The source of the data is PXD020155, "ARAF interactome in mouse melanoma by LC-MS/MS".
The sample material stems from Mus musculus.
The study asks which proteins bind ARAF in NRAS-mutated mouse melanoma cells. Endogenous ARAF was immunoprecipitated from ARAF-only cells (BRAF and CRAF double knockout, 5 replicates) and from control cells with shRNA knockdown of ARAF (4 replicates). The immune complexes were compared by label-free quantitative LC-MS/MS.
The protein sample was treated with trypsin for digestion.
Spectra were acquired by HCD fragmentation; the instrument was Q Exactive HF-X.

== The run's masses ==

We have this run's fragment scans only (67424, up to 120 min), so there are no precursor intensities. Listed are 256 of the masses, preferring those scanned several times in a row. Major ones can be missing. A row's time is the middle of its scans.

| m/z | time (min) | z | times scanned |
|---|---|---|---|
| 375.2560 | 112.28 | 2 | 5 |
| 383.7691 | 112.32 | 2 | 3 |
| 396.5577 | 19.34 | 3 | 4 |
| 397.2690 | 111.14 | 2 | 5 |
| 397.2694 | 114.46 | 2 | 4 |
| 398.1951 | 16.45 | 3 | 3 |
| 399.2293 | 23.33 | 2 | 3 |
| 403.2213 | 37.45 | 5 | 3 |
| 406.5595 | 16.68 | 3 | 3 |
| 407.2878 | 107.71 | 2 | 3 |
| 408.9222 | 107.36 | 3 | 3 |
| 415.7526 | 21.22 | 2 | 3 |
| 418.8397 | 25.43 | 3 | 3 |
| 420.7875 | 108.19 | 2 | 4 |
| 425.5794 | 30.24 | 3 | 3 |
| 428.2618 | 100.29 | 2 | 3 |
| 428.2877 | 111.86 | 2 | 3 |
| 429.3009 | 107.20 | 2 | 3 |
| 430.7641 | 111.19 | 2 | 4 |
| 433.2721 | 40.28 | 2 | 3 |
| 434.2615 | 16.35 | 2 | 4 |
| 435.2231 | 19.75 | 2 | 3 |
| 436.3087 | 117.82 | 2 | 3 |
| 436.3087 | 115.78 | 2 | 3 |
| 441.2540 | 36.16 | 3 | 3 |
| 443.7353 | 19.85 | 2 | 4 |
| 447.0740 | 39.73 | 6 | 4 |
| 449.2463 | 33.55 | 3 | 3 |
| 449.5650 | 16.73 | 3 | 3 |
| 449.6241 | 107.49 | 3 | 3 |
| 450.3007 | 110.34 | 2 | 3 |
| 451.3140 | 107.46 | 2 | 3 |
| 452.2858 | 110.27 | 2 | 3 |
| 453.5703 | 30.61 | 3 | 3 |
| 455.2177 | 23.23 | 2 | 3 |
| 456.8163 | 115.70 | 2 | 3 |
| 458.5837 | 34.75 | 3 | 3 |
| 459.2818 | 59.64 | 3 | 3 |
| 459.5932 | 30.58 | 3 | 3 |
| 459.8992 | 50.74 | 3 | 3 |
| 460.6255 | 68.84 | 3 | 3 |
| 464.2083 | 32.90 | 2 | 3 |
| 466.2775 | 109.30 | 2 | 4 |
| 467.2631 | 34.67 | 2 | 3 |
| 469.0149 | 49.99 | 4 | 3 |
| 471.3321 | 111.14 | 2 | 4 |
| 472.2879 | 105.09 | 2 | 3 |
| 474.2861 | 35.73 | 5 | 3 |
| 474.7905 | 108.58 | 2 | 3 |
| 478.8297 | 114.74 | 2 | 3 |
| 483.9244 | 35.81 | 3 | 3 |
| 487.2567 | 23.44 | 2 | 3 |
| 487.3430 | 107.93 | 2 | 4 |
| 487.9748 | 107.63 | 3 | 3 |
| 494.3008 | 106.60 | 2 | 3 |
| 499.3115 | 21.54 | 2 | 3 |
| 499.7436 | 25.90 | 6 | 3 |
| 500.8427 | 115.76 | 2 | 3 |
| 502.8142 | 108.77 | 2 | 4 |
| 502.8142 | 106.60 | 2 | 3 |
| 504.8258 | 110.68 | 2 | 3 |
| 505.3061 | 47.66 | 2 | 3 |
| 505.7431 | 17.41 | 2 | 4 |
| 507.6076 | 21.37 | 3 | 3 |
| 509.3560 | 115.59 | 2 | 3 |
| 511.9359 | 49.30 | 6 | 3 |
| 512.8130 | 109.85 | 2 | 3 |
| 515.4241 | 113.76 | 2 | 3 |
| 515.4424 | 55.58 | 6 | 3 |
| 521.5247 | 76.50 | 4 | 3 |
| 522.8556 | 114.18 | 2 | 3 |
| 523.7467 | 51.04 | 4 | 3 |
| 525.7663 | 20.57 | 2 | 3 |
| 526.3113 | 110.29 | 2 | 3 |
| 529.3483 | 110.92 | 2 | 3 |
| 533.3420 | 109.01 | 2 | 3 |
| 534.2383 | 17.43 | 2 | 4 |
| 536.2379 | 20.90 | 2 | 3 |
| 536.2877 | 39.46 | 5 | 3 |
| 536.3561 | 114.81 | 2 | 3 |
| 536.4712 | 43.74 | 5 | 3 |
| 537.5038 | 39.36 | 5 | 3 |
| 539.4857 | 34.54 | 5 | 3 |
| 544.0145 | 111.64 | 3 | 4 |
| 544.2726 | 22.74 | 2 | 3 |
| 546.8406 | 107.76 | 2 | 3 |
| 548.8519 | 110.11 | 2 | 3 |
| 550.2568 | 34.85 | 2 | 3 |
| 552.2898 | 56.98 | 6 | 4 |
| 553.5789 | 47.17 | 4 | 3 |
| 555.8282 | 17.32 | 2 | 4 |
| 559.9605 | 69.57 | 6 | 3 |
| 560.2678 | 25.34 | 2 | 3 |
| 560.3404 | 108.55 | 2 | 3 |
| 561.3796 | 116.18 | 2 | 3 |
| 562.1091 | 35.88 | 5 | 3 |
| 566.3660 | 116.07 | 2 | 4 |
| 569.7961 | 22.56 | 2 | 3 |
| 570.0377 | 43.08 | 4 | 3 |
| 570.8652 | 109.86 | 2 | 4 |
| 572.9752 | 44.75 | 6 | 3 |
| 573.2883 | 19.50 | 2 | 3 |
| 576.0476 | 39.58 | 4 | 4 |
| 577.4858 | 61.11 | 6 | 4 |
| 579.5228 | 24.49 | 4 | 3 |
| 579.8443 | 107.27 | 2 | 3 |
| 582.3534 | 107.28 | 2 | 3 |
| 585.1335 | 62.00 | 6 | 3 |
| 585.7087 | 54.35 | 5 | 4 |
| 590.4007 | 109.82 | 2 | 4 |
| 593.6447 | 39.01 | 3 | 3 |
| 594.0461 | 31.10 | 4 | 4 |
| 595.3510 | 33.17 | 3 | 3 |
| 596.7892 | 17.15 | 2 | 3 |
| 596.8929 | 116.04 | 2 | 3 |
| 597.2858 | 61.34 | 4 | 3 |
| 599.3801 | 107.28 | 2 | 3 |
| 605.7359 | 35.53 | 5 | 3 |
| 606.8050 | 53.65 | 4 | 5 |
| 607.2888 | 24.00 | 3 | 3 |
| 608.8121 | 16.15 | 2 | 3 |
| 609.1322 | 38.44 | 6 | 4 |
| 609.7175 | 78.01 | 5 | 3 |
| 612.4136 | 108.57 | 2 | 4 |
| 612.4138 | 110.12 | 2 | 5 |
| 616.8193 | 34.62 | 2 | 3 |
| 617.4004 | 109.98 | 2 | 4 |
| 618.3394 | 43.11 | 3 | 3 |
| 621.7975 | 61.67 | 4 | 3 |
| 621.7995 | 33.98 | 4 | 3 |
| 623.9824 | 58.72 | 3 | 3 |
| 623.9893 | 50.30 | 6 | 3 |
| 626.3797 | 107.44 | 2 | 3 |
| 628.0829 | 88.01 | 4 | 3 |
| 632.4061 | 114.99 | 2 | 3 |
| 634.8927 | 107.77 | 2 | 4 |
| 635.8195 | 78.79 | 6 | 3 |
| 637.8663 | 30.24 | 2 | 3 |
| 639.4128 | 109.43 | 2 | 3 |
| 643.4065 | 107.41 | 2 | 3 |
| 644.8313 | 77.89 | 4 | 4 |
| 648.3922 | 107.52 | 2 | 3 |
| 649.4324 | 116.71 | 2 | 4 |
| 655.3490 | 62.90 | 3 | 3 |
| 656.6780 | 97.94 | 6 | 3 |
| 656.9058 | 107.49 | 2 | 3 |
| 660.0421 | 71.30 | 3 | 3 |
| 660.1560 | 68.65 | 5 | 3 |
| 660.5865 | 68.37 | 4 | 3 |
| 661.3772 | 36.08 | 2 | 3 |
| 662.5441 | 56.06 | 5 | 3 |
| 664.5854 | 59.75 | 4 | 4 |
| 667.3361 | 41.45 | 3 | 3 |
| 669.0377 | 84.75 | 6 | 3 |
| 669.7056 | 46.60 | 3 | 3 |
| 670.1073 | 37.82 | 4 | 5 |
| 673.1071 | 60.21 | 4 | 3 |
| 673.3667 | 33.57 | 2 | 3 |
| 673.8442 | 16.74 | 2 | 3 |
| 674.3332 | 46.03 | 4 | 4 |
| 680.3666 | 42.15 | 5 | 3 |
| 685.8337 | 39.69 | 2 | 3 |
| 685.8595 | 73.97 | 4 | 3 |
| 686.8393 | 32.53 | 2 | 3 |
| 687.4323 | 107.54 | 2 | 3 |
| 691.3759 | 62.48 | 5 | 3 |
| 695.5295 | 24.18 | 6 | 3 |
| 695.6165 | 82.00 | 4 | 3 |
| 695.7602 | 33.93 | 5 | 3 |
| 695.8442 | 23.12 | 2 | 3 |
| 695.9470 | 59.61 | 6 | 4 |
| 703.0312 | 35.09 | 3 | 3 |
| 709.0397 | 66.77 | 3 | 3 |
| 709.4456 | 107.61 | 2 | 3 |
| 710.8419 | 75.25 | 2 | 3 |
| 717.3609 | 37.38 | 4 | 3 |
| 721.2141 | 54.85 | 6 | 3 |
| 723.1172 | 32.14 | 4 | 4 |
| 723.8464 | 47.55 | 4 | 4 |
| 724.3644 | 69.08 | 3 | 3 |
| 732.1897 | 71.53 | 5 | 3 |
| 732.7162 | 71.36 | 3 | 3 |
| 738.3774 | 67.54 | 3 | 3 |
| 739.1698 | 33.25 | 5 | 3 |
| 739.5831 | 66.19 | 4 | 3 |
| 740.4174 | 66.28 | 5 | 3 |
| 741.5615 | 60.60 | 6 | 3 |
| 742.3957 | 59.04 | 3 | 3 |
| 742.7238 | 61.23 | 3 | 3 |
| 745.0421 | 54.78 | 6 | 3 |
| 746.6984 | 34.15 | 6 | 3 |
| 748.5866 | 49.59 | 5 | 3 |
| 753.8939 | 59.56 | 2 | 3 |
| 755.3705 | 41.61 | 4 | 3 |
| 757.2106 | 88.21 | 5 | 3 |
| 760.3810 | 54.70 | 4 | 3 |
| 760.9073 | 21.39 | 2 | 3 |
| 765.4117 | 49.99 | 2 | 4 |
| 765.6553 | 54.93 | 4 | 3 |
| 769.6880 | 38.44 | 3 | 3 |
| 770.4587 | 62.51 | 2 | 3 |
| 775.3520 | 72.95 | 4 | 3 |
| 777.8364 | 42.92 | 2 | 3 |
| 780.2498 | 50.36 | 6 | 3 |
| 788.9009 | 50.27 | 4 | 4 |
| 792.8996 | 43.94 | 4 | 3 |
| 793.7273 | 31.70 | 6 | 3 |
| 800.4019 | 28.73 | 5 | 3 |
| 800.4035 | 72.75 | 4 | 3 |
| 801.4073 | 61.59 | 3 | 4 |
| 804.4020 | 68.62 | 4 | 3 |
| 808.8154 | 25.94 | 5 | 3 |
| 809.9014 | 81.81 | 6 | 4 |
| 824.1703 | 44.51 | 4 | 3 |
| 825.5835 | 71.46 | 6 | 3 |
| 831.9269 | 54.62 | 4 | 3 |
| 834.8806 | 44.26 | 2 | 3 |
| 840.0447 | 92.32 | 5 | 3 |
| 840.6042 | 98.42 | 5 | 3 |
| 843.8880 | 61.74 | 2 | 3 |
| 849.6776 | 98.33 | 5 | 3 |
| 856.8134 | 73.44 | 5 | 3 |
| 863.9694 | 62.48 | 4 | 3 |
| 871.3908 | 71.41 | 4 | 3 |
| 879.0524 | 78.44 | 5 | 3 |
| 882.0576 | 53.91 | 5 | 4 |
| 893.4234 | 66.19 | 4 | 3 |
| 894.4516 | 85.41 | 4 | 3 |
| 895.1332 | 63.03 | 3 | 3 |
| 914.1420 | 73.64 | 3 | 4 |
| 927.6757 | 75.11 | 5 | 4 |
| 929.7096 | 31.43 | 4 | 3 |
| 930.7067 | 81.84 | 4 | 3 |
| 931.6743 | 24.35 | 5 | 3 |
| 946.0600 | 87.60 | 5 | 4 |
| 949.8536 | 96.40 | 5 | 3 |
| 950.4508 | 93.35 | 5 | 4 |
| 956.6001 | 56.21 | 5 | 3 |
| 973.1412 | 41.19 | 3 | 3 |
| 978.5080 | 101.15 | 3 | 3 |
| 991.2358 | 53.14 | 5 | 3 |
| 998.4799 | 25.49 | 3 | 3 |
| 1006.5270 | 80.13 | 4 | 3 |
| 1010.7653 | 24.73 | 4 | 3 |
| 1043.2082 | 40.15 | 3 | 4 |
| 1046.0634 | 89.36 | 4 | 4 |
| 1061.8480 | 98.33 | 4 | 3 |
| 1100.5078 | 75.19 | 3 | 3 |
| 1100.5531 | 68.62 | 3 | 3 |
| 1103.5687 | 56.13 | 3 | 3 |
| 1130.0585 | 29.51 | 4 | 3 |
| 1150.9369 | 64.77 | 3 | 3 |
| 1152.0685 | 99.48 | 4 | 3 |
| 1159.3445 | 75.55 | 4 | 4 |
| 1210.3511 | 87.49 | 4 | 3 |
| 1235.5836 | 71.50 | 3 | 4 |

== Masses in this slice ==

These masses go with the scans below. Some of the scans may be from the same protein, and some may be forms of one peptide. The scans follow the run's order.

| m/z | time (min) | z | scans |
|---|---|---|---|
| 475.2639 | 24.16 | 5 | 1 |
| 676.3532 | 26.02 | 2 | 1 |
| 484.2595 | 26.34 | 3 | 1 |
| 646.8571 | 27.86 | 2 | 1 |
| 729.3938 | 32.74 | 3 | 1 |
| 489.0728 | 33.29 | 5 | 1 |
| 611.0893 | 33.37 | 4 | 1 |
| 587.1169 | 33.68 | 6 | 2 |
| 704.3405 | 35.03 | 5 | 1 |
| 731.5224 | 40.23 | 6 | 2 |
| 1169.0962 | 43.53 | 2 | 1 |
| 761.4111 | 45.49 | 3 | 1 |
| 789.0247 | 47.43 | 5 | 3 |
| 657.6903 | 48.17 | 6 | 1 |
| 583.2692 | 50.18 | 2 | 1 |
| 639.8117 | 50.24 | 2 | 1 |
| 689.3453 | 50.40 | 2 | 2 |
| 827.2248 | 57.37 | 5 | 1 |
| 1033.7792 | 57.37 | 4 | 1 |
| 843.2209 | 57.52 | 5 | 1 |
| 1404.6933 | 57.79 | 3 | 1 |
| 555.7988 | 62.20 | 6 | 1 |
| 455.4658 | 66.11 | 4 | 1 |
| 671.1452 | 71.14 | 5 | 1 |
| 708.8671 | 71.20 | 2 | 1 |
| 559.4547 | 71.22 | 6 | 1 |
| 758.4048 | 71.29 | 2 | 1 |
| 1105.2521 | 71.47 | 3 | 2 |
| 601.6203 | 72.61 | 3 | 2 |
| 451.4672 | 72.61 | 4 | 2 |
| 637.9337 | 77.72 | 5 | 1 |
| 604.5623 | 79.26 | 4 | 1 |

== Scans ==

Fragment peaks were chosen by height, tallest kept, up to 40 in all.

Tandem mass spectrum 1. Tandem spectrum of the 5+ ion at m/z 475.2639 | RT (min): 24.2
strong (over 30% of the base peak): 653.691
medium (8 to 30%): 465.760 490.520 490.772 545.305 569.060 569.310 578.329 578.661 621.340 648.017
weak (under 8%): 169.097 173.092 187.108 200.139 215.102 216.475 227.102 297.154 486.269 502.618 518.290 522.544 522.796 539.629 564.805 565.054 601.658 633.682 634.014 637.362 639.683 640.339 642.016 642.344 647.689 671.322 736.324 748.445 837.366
Fragment assignments: 653.69 -> y16+++, 578.66 -> y14+++ M+1, 578.33 -> y14+++, 545.31 -> y13+++, 621.34 -> y15+++, 227.10 -> internal-PE, 502.62 -> y12+++, 200.14 -> internal-AK, 637.36 -> y10-NH3++, 187.11 -> a2, 215.10 -> b2
Match: VDAKPEVQSQPPRVREQRPR (fairly confident)
Protein: Ras GTPase-activating protein-binding protein 2 (G3bp2, P97379)

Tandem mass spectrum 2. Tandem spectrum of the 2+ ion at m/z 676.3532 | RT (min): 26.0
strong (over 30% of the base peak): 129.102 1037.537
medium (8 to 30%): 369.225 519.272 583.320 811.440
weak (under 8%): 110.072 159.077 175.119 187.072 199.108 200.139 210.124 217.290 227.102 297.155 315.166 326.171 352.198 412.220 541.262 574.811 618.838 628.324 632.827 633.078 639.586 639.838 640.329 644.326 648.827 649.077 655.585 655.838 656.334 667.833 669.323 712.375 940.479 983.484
Fragment assignments: 1037.54 -> y9, 519.27 -> y9++, 369.23 -> y3, 583.32 -> y10++, 811.44 -> y7, 712.38 -> y6, 297.16 -> b3-H2O, 940.48 -> y8, 200.14 -> internal-AK, 315.17 -> b3, 227.10 -> internal-PE, 618.84 -> y11++, 352.20 -> y3-NH3, 326.17 -> internal-PEV, 159.08 -> a2, 669.32 -> internal-PEVQSQ, 640.33 -> b6, 667.83 -> p-NH3++, 412.22 -> b4, 175.12 -> y1, 199.11 -> internal-PE-CO, 574.81 -> y10-NH3++, 541.26 -> b5, 983.48 -> b9, 187.07 -> b2
Match: DAKPEVQSQPPR (confident)
Protein: Ras GTPase-activating protein-binding protein 2 (G3bp2, P97379)

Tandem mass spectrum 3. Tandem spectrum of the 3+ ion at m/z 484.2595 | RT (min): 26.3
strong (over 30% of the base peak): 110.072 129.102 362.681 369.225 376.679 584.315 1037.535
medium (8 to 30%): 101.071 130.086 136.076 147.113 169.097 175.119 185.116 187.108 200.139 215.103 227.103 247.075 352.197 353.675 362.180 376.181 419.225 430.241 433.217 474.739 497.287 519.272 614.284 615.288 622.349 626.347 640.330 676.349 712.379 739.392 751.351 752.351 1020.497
Relative to scan 2, this peptide measures about 99.06 Da heavier. The peaks in common include scan 2's y1, y3, y6, y9 and y9++. Moved by the same mass: scan 2's b5 to 640.33 (b6 here), b6 to 739.39 (b7 here).
Fragment assignments: 369.23 -> y3, 584.32 -> y5, 1037.54 -> y9, 175.12 -> y1, 101.07 -> immonium Q, 215.10 -> b2, 519.27 -> y9++, 739.39 -> b7, 712.38 -> y6, 187.11 -> a2, 640.33 -> b6, 497.29 -> y4, 352.20 -> y3-NH3, 676.35 -> y12++, 185.12 -> y3++
Match: VDAKPEVQSQPPR (confident)
Protein: Ras GTPase-activating protein-binding protein 2 (G3bp2, P97379)

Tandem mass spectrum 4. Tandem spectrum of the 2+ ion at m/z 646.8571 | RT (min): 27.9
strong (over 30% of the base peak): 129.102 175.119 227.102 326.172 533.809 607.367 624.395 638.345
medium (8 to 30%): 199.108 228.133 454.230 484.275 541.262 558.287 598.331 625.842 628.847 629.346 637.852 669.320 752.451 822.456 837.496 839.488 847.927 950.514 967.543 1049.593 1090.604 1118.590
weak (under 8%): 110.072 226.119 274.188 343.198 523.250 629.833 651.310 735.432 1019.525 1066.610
Fragment assignments: 533.81 -> y9++, 227.10 -> b2, 638.35 -> p-NH3++, 175.12 -> y1, 607.37 -> y5-NH3, 624.40 -> y5, 326.17 -> b3, 199.11 -> a2, 454.23 -> b4, 637.85 -> p-H2O++, 839.49 -> y7, 822.46 -> y7-NH3, 598.33 -> y10++, 669.32 -> b6, 950.51 -> y8-NH3, 967.54 -> y8, 1118.59 -> b10, 484.28 -> y8++, 1090.60 -> a10, 752.45 -> y6, 541.26 -> b5, 1049.59 -> y9-NH3, 228.13 -> internal-VQ, 735.43 -> y6-NH3, 651.31 -> b6-H2O, 523.25 -> b5-H2O, 274.19 -> y2, 1066.61 -> y9, 226.12 -> internal-QP, 1019.53 -> b9
Match: PEVQSQPPRVR (confident)
Protein: Ras GTPase-activating protein-binding protein 2 (G3bp2, P97379)

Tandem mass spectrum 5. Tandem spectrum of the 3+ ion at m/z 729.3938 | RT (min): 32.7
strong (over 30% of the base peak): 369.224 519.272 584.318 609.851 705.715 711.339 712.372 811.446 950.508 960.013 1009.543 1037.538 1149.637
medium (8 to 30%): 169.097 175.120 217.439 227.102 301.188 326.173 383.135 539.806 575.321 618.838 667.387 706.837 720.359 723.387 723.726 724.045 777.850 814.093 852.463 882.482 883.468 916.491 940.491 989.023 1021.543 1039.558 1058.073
Against scan 3, this peptide measures about 735.40 Da heavier. The peaks in common include scan 3's y1, y3, y5, y6, y9 and y9++. Shifted by that mass: that scan's b2 to 950.51 (b9 here).
Fragment assignments: 1037.54 -> y9, 519.27 -> y9++, 1149.64 -> b11, 712.37 -> y6, 950.51 -> b9, 705.72 -> y19+++, 960.01 -> y17++, 811.45 -> y7, 1009.54 -> y18++, 369.22 -> y3, 584.32 -> y5, 169.10 -> b2, 852.46 -> y15++, 227.10 -> internal-PE, 940.49 -> y8, 723.73 -> p-NH3+++, 575.32 -> b11++, 667.39 -> internal-PRVDAK, 618.84 -> y11++, 1058.07 -> y19++, 1021.54 -> b10, 175.12 -> y1, 916.49 -> y16++, 326.17 -> internal-PEV, 723.39 -> p-H2O+++
Match: APVSQPRVDAKPEVQSQPPR (confident)
Protein: Ras GTPase-activating protein-binding protein 2 (G3bp2, P97379)

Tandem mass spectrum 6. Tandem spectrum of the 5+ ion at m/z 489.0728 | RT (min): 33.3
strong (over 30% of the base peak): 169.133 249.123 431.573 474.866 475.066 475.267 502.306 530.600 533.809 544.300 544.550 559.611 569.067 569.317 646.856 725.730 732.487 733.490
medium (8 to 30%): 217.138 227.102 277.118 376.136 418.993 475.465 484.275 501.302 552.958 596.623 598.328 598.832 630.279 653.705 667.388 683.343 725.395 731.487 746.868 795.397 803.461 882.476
Against scan 4, the neutral mass is about 1148.63 Da heavier. The peaks in common include scan 4's y8++, y9++ and y10++.
Fragment assignments: 646.86 -> y11++, 475.07 -> y21^5 M+1, 474.87 -> y21^5, 569.32 -> y15+++, 431.57 -> y11+++, 475.27 -> y8-H2O++, 725.73 -> y19+++ M+1, 533.81 -> y9++, 725.40 -> y19+++, 484.28 -> y8++, 667.39 -> internal-PRVDAK, 598.83 -> y10++ M+1, 598.33 -> y10++, 653.71 -> y17+++
Match: APVSQPRVDAKPEVQSQPPRVR (fairly confident)
Protein: Ras GTPase-activating protein-binding protein 2 (G3bp2, P97379)

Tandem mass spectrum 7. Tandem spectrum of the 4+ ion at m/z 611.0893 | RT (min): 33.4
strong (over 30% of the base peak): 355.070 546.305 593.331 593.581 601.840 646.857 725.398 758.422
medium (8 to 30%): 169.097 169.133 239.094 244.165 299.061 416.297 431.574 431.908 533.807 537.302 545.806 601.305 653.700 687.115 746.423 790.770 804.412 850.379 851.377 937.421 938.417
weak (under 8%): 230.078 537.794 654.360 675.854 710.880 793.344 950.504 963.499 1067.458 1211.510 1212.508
The same neutral mass as scan 6, at another charge and at about the same time. Shared peaks include scan 6's y9++, y11++, y11+++, y17+++ and y19+++.
Fragment assignments: 725.40 -> y19+++, 593.58 -> y21++++ M+1, 758.42 -> y20+++, 646.86 -> y11++, 593.33 -> y21++++, 790.77 -> y21+++, 431.91 -> y11+++ M+1, 431.57 -> y11+++, 653.70 -> y17+++, 746.42 -> y13++, 533.81 -> y9++, 169.10 -> b2, 950.50 -> b9
Match: APVSQPRVDAKPEVQSQPPRVR (fairly confident)
Protein: Ras GTPase-activating protein-binding protein 2 (G3bp2, P97379)

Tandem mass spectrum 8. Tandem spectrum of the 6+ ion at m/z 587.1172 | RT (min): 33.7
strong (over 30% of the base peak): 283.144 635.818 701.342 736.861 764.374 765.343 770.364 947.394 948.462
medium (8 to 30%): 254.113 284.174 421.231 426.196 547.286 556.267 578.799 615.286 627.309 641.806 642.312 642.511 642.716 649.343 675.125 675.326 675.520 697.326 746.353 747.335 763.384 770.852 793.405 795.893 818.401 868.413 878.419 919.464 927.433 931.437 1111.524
Fragment assignments: 283.14 -> a2, 770.36 -> b14++, 948.46 -> y8, 763.38 -> y6, 697.33 -> y12-NH3++, 1111.52 -> y9, 421.23 -> y3, 818.40 -> y14++, 284.17 -> y2, 556.27 -> y9++, 649.34 -> y5, 931.44 -> y8-NH3, 746.35 -> b21+++, 426.20 -> internal-PQEA
Match: FYGRNSSYVHGGVDASGKPQEAVYGQNDIHHK (fairly confident)
Protein: Ras GTPase-activating protein-binding protein 2 (G3bp2, P97379)

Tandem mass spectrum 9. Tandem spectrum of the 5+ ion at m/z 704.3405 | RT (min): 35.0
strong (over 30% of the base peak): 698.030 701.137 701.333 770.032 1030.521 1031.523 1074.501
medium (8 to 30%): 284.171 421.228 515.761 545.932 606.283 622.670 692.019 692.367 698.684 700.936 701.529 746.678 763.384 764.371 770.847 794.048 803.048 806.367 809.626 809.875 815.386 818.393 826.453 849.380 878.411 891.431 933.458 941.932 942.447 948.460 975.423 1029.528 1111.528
Same neutral mass as scan 8, at another charge. The peaks in common include that scan's y2, y3, y6, y8, y9 and y14++.
Fragment assignments: 1074.50 -> b9, 770.03 -> b22+++, 701.33 -> p-NH3^5 M+2, 701.14 -> p-NH3^5 M+1, 803.05 -> b23+++, 700.94 -> p-NH3^5, 763.38 -> y6, 698.68 -> y19+++, 818.39 -> y14++, 701.53 -> p-NH3^5 M+3, 948.46 -> y8, 1111.53 -> y9, 606.28 -> b10++, 284.17 -> y2, 421.23 -> y3, 849.38 -> b16++, 975.42 -> b8, 941.93 -> b18++, 545.93 -> y14+++, 891.43 -> y7, 809.88 -> y14-NH3++, 815.39 -> y23+++
Match: FYGRNSSYVHGGVDASGKPQEAVYGQNDIHHK (fairly confident)
Protein: Ras GTPase-activating protein-binding protein 2 (G3bp2, P97379)

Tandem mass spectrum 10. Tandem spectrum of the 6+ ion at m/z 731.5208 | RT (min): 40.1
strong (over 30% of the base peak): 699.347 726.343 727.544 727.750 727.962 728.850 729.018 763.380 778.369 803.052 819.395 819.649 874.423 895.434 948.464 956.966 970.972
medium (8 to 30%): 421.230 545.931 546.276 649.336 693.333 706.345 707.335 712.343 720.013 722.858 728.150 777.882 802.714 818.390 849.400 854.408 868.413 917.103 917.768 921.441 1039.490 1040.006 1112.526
Against scan 9, the neutral mass is about 866.42 Da heavier. Shared peaks include scan 9's y3, y6, y8, y14++ and y14+++. Shifted by that mass, divided by the ion's charge: that scan's b10++ to 1039.49 (b17++ here).
Fragment assignments: 970.97 -> b16++, 803.05 -> b21+++ M+1, 763.38 -> y6, 948.46 -> y8, 874.42 -> b24+++, 545.93 -> y14+++, 421.23 -> y3, 1039.49 -> b17++, 712.34 -> b18+++, 802.71 -> b21+++, 693.33 -> b17+++, 818.39 -> y14++, 921.44 -> b15++, 649.34 -> y5, 917.10 -> b25+++
Match: APEYLHRFYGRNSSYVHGGVDASGKPQEAVYGQNDIHHK (fairly confident)
Protein: Ras GTPase-activating protein-binding protein 2 (G3bp2, P97379)

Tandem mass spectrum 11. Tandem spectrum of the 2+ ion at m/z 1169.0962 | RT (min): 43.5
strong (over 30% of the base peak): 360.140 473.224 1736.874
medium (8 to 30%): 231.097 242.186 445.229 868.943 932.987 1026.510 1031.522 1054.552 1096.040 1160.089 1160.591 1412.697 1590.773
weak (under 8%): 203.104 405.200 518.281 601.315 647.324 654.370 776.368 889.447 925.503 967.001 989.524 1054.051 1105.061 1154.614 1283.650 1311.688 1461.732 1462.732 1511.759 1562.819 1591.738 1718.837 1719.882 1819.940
Fragment assignments: 1736.87 -> y14, 360.14 -> b3, 473.22 -> b4, 231.10 -> b2, 242.19 -> internal-LK, 1160.59 -> p-NH3++, 1026.51 -> y8, 932.99 -> y15++, 1031.52 -> b17++, 1096.04 -> b18++, 868.94 -> y14++, 445.23 -> a4, 1412.70 -> y11, 1160.09 -> p-H2O++, 1054.55 -> b9, 989.52 -> y16++, 1718.84 -> y14-H2O, 1154.61 -> y9, 889.45 -> y7, 518.28 -> y4, 601.32 -> b5, 647.32 -> y5, 925.50 -> b8, 967.00 -> b16++, 1311.69 -> b11, 776.37 -> y6, 1511.76 -> y12, 203.10 -> a2, 1283.65 -> y10, 405.20 -> y3, 1054.05 -> y17++
Match: TEELKPQVEEKHLEELEEK (confident)
Protein: Ras GTPase-activating protein-binding protein 2 (G3bp2, P97379)

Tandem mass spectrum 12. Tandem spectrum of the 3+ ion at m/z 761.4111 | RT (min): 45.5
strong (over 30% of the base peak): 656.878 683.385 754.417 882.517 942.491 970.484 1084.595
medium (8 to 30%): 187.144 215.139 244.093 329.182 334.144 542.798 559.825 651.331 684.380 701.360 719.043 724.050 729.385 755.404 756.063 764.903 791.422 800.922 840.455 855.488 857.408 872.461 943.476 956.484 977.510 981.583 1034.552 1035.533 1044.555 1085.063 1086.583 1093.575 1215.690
Fragment assignments: 656.88 -> y12++, 1084.60 -> y22-NH3++, 970.48 -> b11, 882.52 -> y8, 683.39 -> y6, 942.49 -> a11, 754.42 -> y7, 981.58 -> y9, 651.33 -> b14++, 1215.69 -> y11, 857.41 -> b10, 755.40 -> p-H2O+++, 791.42 -> b17-H2O++, 559.83 -> y10++, 840.46 -> b18-NH3++, 764.90 -> b16++, 1044.56 -> y21++
Match: PPSGTVSSSGIPPHVKAPVSQPR (fairly confident)
Protein: Ras GTPase-activating protein-binding protein 2 (G3bp2, P97379)

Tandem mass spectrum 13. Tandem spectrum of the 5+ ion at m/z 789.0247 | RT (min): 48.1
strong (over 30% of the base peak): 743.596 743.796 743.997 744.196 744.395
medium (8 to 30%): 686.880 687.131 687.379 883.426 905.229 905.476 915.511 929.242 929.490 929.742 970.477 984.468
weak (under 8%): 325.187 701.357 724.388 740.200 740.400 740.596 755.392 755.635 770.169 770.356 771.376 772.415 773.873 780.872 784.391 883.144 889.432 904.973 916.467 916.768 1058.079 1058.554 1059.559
Fragment assignments: 743.80 -> y36^5 M+1, 744.00 -> y36^5 M+2, 744.20 -> y36^5 M+3, 743.60 -> y36^5, 915.51 -> y25+++, 905.48 -> b19-NH3++, 1058.08 -> y19++, 325.19 -> b3, 883.14 -> y24+++, 904.97 -> b19-H2O++
Match: NLPPSGTVSSSGIPPHVKAPVSQPRVDAKPEVQSQPPR (tentative)
Protein: Ras GTPase-activating protein-binding protein 2 (G3bp2, P97379), if the peptide is right

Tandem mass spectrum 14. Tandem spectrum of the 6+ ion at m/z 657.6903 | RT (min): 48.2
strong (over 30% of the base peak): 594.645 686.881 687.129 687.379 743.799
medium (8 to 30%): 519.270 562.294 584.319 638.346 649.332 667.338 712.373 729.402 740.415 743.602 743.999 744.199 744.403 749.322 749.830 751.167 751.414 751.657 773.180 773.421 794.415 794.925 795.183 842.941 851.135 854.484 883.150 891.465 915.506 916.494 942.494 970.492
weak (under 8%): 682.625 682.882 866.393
Relative to scan 5, this peptide measures about 1754.94 Da heavier. The peaks in common include that scan's y5, y6, y9++ and y16++.
Fragment assignments: 794.93 -> y14-H2O++, 915.51 -> y25+++, 729.40 -> y20+++, 584.32 -> y5, 794.42 -> y7-NH3, 916.49 -> y16++, 519.27 -> y9++, 649.33 -> b7-H2O, 667.34 -> b7, 712.37 -> y6, 883.15 -> y24+++
Match: NLPPSGTVSSSGIPPHVKAPVSQPRVDAKPEVQSQPPR (tentative)
Protein: Ras GTPase-activating protein-binding protein 2 (G3bp2, P97379), if the peptide is right

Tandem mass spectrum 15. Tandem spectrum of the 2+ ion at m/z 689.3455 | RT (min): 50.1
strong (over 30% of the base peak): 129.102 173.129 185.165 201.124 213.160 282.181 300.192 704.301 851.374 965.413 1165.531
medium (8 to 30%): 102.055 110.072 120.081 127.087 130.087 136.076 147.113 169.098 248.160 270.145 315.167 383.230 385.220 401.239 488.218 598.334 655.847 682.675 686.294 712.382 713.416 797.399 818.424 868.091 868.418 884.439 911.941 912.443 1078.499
Fragment assignments: 185.17 -> a2, 213.16 -> b2, 1165.53 -> y10, 129.10 -> y1-H2O, 965.41 -> y8, 173.13 -> internal-LS-CO, 201.12 -> internal-LS, 300.19 -> b3, 282.18 -> b3-H2O, 704.30 -> y6, 851.37 -> y7, 147.11 -> y1, 120.08 -> immonium F, 686.29 -> y6-H2O, 110.07 -> immonium H, 102.06 -> immonium E, 130.09 -> y1-NH3, 1078.50 -> y9, 385.22 -> y3, 315.17 -> internal-SLN, 248.16 -> y2
Match: VLSLNFSECHTK (confident)
Protein: Ras GTPase-activating protein-binding protein 2 (G3bp2, P97379)

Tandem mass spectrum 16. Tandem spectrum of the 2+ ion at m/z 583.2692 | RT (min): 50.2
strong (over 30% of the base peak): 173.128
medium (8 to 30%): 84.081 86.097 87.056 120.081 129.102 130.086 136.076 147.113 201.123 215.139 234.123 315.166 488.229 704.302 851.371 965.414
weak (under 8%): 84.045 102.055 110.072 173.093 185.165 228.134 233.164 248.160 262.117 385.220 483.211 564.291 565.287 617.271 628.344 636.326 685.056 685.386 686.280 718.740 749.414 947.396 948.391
Against scan 15, the neutral mass is about 212.15 Da lighter. The peaks in common include scan 15's y1, y2, y3, y6, y7 and y8.
Fragment assignments: 173.13 -> a2, 86.10 -> immonium L/I, 201.12 -> b2, 704.30 -> y6, 129.10 -> y1-H2O, 965.41 -> y8, 234.12 -> internal-NF-CO, 87.06 -> immonium N, 120.08 -> immonium F, 84.08 -> immonium K-NH3, 851.37 -> y7, 147.11 -> y1, 315.17 -> b3, 130.09 -> y1-NH3, 488.23 -> y4, 110.07 -> immonium H, 385.22 -> y3, 948.39 -> y8-NH3, 84.05 -> immonium E-H2O, 102.06 -> immonium E, 617.27 -> y5, 248.16 -> y2, 228.13 -> internal-LN, 262.12 -> internal-NF, 947.40 -> y8-H2O, 483.21 -> y8++
Match: SLNFSECHTK (confident)
Protein: Ras GTPase-activating protein-binding protein 2 (G3bp2, P97379)

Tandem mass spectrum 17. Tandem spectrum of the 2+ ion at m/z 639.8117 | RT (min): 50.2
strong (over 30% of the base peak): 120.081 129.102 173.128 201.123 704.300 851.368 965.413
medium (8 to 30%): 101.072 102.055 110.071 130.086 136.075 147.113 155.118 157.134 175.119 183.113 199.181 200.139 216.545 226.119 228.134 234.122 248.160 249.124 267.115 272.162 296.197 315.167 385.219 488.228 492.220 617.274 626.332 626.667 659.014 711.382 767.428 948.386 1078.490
Relative to scan 15, the neutral mass is about 99.07 Da lighter. Shared peaks include scan 15's y1, y2, y3, y6, y7, y8 and y9. Shifted by that mass: that scan's b3 to 201.12 (b2 here).
Fragment assignments: 129.10 -> y1-H2O, 173.13 -> a2, 201.12 -> b2, 120.08 -> immonium F, 704.30 -> y6, 965.41 -> y8, 851.37 -> y7, 110.07 -> immonium H, 147.11 -> y1, 296.20 -> b3-H2O, 228.13 -> internal-LN, 130.09 -> y1-NH3, 183.11 -> b2-H2O, 488.23 -> y4, 1078.49 -> y9, 617.27 -> y5, 948.39 -> y8-NH3, 385.22 -> y3, 248.16 -> y2, 200.14 -> internal-LN-CO, 315.17 -> internal-SLN, 102.06 -> immonium E
Match: LSLNFSECHTK (confident)
Protein: Ras GTPase-activating protein-binding protein 2 (G3bp2, P97379)

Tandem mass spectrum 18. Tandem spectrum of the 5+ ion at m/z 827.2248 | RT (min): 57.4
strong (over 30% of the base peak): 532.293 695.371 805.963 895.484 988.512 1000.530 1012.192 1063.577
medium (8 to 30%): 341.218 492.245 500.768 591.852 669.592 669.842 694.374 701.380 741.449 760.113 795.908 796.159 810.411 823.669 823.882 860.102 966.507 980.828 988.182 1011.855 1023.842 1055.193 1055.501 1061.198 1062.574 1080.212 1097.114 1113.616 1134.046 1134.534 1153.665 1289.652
Fragment assignments: 695.37 -> y6, 1063.58 -> y10, 532.29 -> y10++, 895.48 -> y8, 341.22 -> y3, 1023.84 -> b27+++, 492.25 -> internal-PPPAE, 1289.65 -> b22++, 860.10 -> b22+++, 980.83 -> b26+++
Match: TEELKPQVEEKHLEELEEKSATPPPAEPASLPQEPPK (tentative)
Protein: Ras GTPase-activating protein-binding protein 2 (G3bp2, P97379), if the peptide is right

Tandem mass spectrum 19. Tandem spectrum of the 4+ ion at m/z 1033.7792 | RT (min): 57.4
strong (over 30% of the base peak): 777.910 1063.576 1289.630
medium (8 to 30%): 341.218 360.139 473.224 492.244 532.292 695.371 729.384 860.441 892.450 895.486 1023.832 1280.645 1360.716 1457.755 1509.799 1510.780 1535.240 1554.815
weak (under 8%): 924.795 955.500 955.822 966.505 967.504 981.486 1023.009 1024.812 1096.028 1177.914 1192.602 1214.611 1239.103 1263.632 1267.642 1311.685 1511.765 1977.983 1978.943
Compared with scan 11, the neutral mass is about 1794.91 Da heavier. The peaks in common include scan 11's b3, b4, b11 and b18++.
Fragment assignments: 777.91 -> y15++, 1289.63 -> b22++, 1063.58 -> y10, 341.22 -> y3, 360.14 -> b3, 695.37 -> y6, 1360.72 -> y13, 1457.76 -> y14, 729.38 -> y14++, 1554.82 -> y15, 532.29 -> y10++, 473.22 -> b4, 1280.65 -> b22-H2O++, 492.24 -> internal-PPPAE, 1023.83 -> b27+++, 892.45 -> b23+++, 895.49 -> y8, 1311.69 -> b11, 1177.91 -> y32+++, 1192.60 -> y11, 1023.01 -> b17-NH3++, 1096.03 -> b18++, 1239.10 -> b21++, 924.80 -> b24+++
Match: TEELKPQVEEKHLEELEEKSATPPPAEPASLPQEPPK (fairly confident)
Protein: Ras GTPase-activating protein-binding protein 2 (G3bp2, P97379)

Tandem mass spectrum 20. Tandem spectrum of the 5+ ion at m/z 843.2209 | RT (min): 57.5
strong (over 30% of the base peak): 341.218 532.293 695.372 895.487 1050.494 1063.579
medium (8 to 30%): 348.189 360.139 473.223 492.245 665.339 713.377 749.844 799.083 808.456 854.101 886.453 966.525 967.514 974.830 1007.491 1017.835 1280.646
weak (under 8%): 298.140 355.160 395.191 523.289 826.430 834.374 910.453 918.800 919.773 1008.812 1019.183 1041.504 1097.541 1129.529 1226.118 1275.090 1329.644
Fragment assignments: 695.37 -> y6, 895.49 -> y8, 532.29 -> y10++, 1050.49 -> b27+++, 341.22 -> y3, 1063.58 -> y10, 1280.65 -> b22-H3PO4++, 492.25 -> internal-PPPAE, 348.19 -> y6++, 966.53 -> y9, 360.14 -> b3, 1007.49 -> b26+++, 473.22 -> b4, 808.46 -> y7, 355.16 -> internal-PQE, 910.45 -> b15++, 523.29 -> y10-H2O++, 395.19 -> internal-PPAE, 826.43 -> b7, 298.14 -> internal-PAE
Match: TEELKPQVEEKHLEELEEKSAT[+79.9663]PPPAEPASLPQEPPK (tentative); or TEELKPQVEEKHLEELEEKS[+79.9663]ATPPPAEPASLPQEPPK (doubtful)
Too few site-determining ions to place the modification firmly.
Protein: Ras GTPase-activating protein-binding protein 2 (G3bp2, P97379), if the peptide is right

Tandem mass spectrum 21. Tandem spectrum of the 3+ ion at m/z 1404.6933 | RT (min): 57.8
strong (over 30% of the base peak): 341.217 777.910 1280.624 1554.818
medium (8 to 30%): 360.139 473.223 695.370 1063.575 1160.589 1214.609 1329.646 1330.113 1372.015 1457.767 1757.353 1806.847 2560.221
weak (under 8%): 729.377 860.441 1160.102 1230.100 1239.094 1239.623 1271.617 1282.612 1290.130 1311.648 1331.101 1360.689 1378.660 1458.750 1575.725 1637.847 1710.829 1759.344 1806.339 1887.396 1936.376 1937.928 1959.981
Fragment assignments: 1554.82 -> y15, 1280.62 -> b22-H3PO4++, 341.22 -> y3, 777.91 -> y15++, 1372.02 -> p-H3PO4+++, 695.37 -> y6, 360.14 -> b3, 1063.58 -> y10, 473.22 -> b4, 1457.77 -> y14, 1329.65 -> b22++, 1160.10 -> b19++, 1637.85 -> y16-H2O, 1360.69 -> y13, 1759.34 -> b31++, 1230.10 -> b21-H3PO4++, 729.38 -> y14++
Match: TEELKPQVEEKHLEELEEKS[+79.9663]ATPPPAEPASLPQEPPK (tentative); or TEELKPQVEEKHLEELEEKSAT[+79.9663]PPPAEPASLPQEPPK (doubtful)
Too few site-determining ions to place the modification firmly.
Protein: Ras GTPase-activating protein-binding protein 2 (G3bp2, P97379), if the peptide is right

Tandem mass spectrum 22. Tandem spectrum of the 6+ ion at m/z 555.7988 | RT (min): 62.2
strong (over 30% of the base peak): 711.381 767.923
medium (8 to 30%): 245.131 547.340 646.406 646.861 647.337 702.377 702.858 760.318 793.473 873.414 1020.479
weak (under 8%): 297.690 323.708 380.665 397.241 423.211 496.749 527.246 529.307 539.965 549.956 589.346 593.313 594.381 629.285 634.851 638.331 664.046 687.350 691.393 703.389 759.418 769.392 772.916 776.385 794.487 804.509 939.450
Fragment assignments: 687.35 -> b13++, 529.31 -> y4
Match: IRHVDAHATLSDGVVVQVM[+15.9949]GLLSNSGQPERK (tentative)
Protein: Ras GTPase-activating protein-binding protein 2 (G3bp2, P97379), if the peptide is right

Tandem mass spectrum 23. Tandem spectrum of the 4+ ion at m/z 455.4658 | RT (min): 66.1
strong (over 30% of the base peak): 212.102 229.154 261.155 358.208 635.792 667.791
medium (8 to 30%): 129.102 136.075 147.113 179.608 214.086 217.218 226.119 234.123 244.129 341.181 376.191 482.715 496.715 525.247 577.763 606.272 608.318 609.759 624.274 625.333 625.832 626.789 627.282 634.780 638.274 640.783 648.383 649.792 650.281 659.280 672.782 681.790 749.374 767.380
Fragment assignments: 358.21 -> y3, 261.16 -> y2, 129.10 -> y1-H2O, 179.61 -> y3++, 147.11 -> y1, 244.13 -> y2-NH3, 525.25 -> y10++, 341.18 -> y3-NH3
Match: FM[+15.9949]QTFVLAPEGSVPNK plus a calcium ion in place of two protons (+37.947 Da), site not determined (tentative)
Protein: Ras GTPase-activating protein-binding protein 2 (G3bp2, P97379), if the peptide is right

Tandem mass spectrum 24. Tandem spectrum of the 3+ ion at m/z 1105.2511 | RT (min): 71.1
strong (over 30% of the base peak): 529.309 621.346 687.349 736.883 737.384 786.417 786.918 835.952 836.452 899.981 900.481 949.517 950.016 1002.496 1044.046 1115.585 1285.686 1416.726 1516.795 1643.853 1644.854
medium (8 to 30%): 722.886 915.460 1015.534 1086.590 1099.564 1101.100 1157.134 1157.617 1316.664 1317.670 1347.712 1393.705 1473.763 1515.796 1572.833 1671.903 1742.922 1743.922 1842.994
Fragment assignments: 900.48 -> b8, 786.92 -> b15++ M+1, 737.38 -> b14++ M+1, 1416.73 -> y13, 736.88 -> b14++, 786.42 -> b15++, 950.02 -> b18++ M+1, 1285.69 -> y12, 899.98 -> b17++, 1002.50 -> y9, 836.45 -> b16++ M+1, 1115.59 -> y10, 687.35 -> b13++, 1644.85 -> y15 M+1, 835.95 -> b16++, 949.52 -> b18++, 529.31 -> y4, 621.35 -> b5, 1516.80 -> y14 M+1, 1643.85 -> y15, 1515.80 -> y14, 1743.92 -> y16 M+1, 1317.67 -> b12 M+1, 1742.92 -> y16, 1316.66 -> b12, 915.46 -> y8
Match: IRHVDAHATLSDGVVVQVMGLLSNSGQPERK (confident)
Protein: Ras GTPase-activating protein-binding protein 2 (G3bp2, P97379)

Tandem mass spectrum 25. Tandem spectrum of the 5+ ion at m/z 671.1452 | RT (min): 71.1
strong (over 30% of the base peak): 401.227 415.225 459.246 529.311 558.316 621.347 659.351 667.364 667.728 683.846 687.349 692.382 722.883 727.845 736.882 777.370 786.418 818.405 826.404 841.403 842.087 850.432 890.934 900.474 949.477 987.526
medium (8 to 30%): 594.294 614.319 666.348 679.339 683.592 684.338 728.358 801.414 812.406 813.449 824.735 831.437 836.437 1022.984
Fragment assignments: -
Match: unidentified

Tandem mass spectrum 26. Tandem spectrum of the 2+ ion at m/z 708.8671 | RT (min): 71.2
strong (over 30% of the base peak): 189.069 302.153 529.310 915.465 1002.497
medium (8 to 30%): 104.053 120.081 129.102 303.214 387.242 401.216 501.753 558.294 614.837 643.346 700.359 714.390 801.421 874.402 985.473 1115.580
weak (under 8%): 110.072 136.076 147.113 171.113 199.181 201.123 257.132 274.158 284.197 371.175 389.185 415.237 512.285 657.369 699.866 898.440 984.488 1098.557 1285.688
Against scan 24, the neutral mass is about 1897.01 Da lighter. Shared peaks include that scan's y4, y8, y9, y10 and y12.
Fragment assignments: 302.15 -> b3, 1002.50 -> y9, 529.31 -> y4, 189.07 -> b2, 915.47 -> y8, 801.42 -> y7, 1115.58 -> y10, 714.39 -> y6, 558.29 -> y10++, 129.10 -> y1-H2O, 303.21 -> y2, 643.35 -> y12++, 985.47 -> b10, 387.24 -> a4, 501.75 -> y9++, 700.36 -> p-NH3++, 401.22 -> y7++, 614.84 -> y11++, 104.05 -> immonium M, 274.16 -> a3, 415.24 -> b4, 284.20 -> internal-GLL, 984.49 -> y9-H2O, 699.87 -> p-H2O++, 898.44 -> y8-NH3, 201.12 -> internal-LS, 512.29 -> y4-NH3, 657.37 -> y5, 171.11 -> internal-GL, 1098.56 -> y10-NH3, 147.11 -> y1, 1285.69 -> y12
Match: MGLLSNSGQPERK (confident)
Protein: Ras GTPase-activating protein-binding protein 2 (G3bp2, P97379)

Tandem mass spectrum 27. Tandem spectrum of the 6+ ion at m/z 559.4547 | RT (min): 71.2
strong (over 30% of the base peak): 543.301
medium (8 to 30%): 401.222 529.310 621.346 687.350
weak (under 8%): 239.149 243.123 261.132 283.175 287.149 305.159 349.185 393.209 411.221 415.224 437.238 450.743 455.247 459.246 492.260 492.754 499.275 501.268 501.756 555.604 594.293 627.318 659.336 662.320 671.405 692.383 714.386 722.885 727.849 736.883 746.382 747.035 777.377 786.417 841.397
Fragment assignments: -
Match: no reliable match

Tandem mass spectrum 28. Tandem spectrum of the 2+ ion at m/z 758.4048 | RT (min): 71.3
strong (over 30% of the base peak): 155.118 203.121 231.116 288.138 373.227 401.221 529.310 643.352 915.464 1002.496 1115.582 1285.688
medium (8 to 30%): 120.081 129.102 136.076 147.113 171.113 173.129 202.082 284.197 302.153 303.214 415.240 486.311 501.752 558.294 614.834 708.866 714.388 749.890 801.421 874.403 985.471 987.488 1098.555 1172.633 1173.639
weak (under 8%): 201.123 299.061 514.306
Against scan 26, this peptide measures about 99.08 Da heavier. The peaks in common include scan 26's y8, y9, y9++, y10, y10++, y11++, y12 and y12++. Moved by the same mass: that scan's b2 to 288.14 (b3 here), b3 to 401.22 (b4 here), b4 to 514.31 (b5 here).
Fragment assignments: 1002.50 -> y9, 288.14 -> b3, 1115.58 -> y10, 529.31 -> y4, 203.12 -> a2, 373.23 -> a4, 1285.69 -> y12, 643.35 -> y12++, 401.22 -> b4, 915.46 -> y8, 231.12 -> b2, 708.87 -> y13++, 129.10 -> y1-H2O, 302.15 -> internal-MGL, 801.42 -> y7, 714.39 -> y6, 303.21 -> y2, 202.08 -> internal-SN, 558.29 -> y10++, 985.47 -> y9-NH3, 415.24 -> internal-MGLL, 173.13 -> internal-LS-CO, 749.89 -> p-NH3++, 171.11 -> internal-GL, 284.20 -> internal-GLL, 1098.56 -> y10-NH3, 486.31 -> a5, 987.49 -> b10, 501.75 -> y9++, 147.11 -> y1, 614.83 -> y11++, 201.12 -> internal-LS, 514.31 -> b5
Match: VMGLLSNSGQPERK (confident)
Protein: Ras GTPase-activating protein-binding protein 2 (G3bp2, P97379)

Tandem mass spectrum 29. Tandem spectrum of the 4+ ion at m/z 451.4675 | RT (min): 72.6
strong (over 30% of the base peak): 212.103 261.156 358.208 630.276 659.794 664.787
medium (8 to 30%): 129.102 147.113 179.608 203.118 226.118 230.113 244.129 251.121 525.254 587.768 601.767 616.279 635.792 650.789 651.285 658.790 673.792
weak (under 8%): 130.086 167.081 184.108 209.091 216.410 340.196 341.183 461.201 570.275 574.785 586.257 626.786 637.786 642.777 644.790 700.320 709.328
Fragment assignments: 358.21 -> y3, 261.16 -> y2, 179.61 -> y3++, 129.10 -> y1-H2O, 251.12 -> a2, 244.13 -> y2-NH3, 525.25 -> y10++, 147.11 -> y1, 341.18 -> y3-NH3, 340.20 -> y3-H2O, 130.09 -> y1-NH3, 574.79 -> y11++
Match: FMQTFVLAPEGSVPNK plus a calcium ion in place of two protons (+37.947 Da), site not determined (tentative)
Protein: Ras GTPase-activating protein-binding protein 2 (G3bp2, P97379), if the peptide is right

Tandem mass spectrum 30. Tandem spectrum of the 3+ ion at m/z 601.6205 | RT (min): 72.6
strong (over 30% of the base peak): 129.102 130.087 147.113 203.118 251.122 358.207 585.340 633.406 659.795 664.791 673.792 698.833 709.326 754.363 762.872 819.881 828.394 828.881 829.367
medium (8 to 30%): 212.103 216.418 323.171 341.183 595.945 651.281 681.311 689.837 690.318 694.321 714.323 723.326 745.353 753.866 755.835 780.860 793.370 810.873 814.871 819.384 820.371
Fragment assignments: 129.10 -> y1-H2O, 251.12 -> a2, 762.87 -> y14++, 828.39 -> y15++, 754.36 -> b6, 698.83 -> y13++, 147.11 -> y1, 358.21 -> y3, 130.09 -> y1-NH3, 819.88 -> y15-NH3++, 690.32 -> y13-NH3++, 595.95 -> p-NH3+++, 689.84 -> y13-H2O++, 819.38 -> y15-H2O++, 753.87 -> y14-H2O++, 341.18 -> y3-NH3
Match: FMQTFVLAPEGSVPNK with a calcium ion in place of two protons (+37.947 Da); the site is not settled (tentative)
Protein: Ras GTPase-activating protein-binding protein 2 (G3bp2, P97379), if the peptide is right

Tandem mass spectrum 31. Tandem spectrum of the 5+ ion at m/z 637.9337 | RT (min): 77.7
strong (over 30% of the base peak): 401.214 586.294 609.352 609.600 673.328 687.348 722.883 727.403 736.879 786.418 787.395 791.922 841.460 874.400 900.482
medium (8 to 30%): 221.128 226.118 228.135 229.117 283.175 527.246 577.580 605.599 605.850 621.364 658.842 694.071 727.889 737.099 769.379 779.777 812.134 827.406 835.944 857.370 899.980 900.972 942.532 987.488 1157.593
Against scan 24, this peptide measures about 128.10 Da lighter. Recurring here: that scan's b8, b13++, b14++, b15++, b16++ and b17++. Moved by the same mass: that scan's y4 to 401.21 (y3 here), y9 to 874.40 (y8 here), y10 to 987.49 (y9 here), y12 to 1157.59 (y11 here).
Fragment assignments: 736.88 -> b14++, 687.35 -> b13++, 786.42 -> b15++, 401.21 -> y3, 874.40 -> y8, 900.48 -> b8, 586.29 -> y5, 673.33 -> y6, 899.98 -> b17++, 727.89 -> b14-H2O++, 987.49 -> y9, 228.14 -> internal-VQ, 1157.59 -> y11, 857.37 -> y8-NH3, 835.94 -> b16++, 658.84 -> b12++, 226.12 -> internal-QP
Match: IRHVDAHATLSDGVVVQVMGLLSNSGQPER (fairly confident)
Protein: Ras GTPase-activating protein-binding protein 2 (G3bp2, P97379)

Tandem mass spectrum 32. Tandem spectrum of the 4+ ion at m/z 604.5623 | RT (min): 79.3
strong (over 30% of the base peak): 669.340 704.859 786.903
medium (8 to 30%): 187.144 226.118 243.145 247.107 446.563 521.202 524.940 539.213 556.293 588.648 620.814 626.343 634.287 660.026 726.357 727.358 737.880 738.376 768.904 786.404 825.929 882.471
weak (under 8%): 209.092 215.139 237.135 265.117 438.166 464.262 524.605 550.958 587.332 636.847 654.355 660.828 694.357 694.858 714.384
Fragment assignments: 669.34 -> y10++, 704.86 -> y11++, 825.93 -> y13++, 247.11 -> a2, 521.20 -> b4-H2O, 768.90 -> y12++, 660.03 -> y16+++, 556.29 -> y8++, 539.21 -> b4, 882.47 -> y14++, 187.14 -> internal-TL-CO, 626.34 -> y15+++, 620.81 -> y9++, 446.56 -> y10+++, 588.65 -> y14+++, 634.29 -> b5-H2O, 243.15 -> internal-NK, 714.38 -> y17+++, 215.14 -> internal-TL, 660.83 -> y10-NH3++, 265.12 -> internal-YT, 550.96 -> y13+++, 438.17 -> b3
Match: [-17.0265]-QYYTLLNKAPEYLHRFYGR (confident)
Protein: Ras GTPase-activating protein-binding protein 2 (G3bp2, P97379)

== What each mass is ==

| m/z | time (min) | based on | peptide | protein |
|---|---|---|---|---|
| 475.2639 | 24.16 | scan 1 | VDAKPEVQSQPPRVREQRPR | G3bp2 |
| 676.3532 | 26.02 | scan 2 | DAKPEVQSQPPR | G3bp2 |
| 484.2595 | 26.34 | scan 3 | VDAKPEVQSQPPR | G3bp2 |
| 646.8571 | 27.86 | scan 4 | PEVQSQPPRVR | G3bp2 |
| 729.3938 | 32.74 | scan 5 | APVSQPRVDAKPEVQSQPPR | G3bp2 |
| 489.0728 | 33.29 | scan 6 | APVSQPRVDAKPEVQSQPPRVR | G3bp2 |
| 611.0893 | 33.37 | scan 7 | APVSQPRVDAKPEVQSQPPRVR | G3bp2 |
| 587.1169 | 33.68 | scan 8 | FYGRNSSYVHGGVDASGKPQEAVYGQNDIHHK | G3bp2 |
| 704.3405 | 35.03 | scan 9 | FYGRNSSYVHGGVDASGKPQEAVYGQNDIHHK | G3bp2 |
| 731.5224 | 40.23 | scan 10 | APEYLHRFYGRNSSYVHGGVDASGKPQEAVYGQNDIHHK | G3bp2 |
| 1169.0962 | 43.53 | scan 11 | TEELKPQVEEKHLEELEEK | G3bp2 |
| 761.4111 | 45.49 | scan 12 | PPSGTVSSSGIPPHVKAPVSQPR | G3bp2 |
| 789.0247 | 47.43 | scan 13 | NLPPSGTVSSSGIPPHVKAPVSQPRVDAKPEVQSQPPR (uncertain) | G3bp2, if the peptide is right |
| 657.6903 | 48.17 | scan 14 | NLPPSGTVSSSGIPPHVKAPVSQPRVDAKPEVQSQPPR (uncertain) | G3bp2, if the peptide is right |
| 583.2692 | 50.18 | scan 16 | SLNFSECHTK | G3bp2 |
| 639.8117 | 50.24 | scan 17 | LSLNFSECHTK | G3bp2 |
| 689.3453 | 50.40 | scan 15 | VLSLNFSECHTK | G3bp2 |
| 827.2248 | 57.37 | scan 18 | TEELKPQVEEKHLEELEEKSATPPPAEPASLPQEPPK (uncertain) | G3bp2, if the peptide is right |
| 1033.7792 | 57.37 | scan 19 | TEELKPQVEEKHLEELEEKSATPPPAEPASLPQEPPK | G3bp2 |
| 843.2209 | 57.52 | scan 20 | TEELKPQVEEKHLEELEEKSAT[+79.9663]PPPAEPASLPQEPPK (only a guess) | G3bp2, if the peptide is right |
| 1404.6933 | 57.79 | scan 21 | TEELKPQVEEKHLEELEEKS[+79.9663]ATPPPAEPASLPQEPPK (only a guess) | G3bp2, if the peptide is right |
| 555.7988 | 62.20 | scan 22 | IRHVDAHATLSDGVVVQVM[+15.9949]GLLSNSGQPERK (uncertain) | G3bp2, if the peptide is right |
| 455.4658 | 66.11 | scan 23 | FM[+15.9949]QTFVLAPEGSVPNK with a calcium ion in place of two protons (+37.947 Da); the site is not settled (only a guess) | G3bp2, if the peptide is right |
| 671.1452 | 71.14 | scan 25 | unknown | - |
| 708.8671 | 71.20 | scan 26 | MGLLSNSGQPERK | G3bp2 |
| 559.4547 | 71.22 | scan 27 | unknown | - |
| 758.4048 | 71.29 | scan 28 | VMGLLSNSGQPERK | G3bp2 |
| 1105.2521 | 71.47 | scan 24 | IRHVDAHATLSDGVVVQVMGLLSNSGQPERK | G3bp2 |
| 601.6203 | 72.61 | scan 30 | FMQTFVLAPEGSVPNK + a calcium ion in place of two protons (+37.947 Da) (site open) (only a guess) | G3bp2, if the peptide is right |
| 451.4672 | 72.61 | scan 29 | FMQTFVLAPEGSVPNK with a calcium ion in place of two protons (+37.947 Da); the site is not settled (only a guess) | G3bp2, if the peptide is right |
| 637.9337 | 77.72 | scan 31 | IRHVDAHATLSDGVVVQVMGLLSNSGQPER | G3bp2 |
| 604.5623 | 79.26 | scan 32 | [-17.0265]-QYYTLLNKAPEYLHRFYGR | G3bp2 |

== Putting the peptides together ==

- Scans 1, 2, 3, 4, 5, 6, 7, 8, 9, 10, 11, 12, 15, 16, 17, 19, 24, 26, 28, 31 and 32: 19 peptides of Ras GTPase-activating protein-binding protein 2 (G3bp2, P97379). These scans cover residues 18-107, 206-242 and 255-297 of its 482 residues. Scans 13, 14, 18, 20, 21, 22, 23, 29 and 30 may belong here too.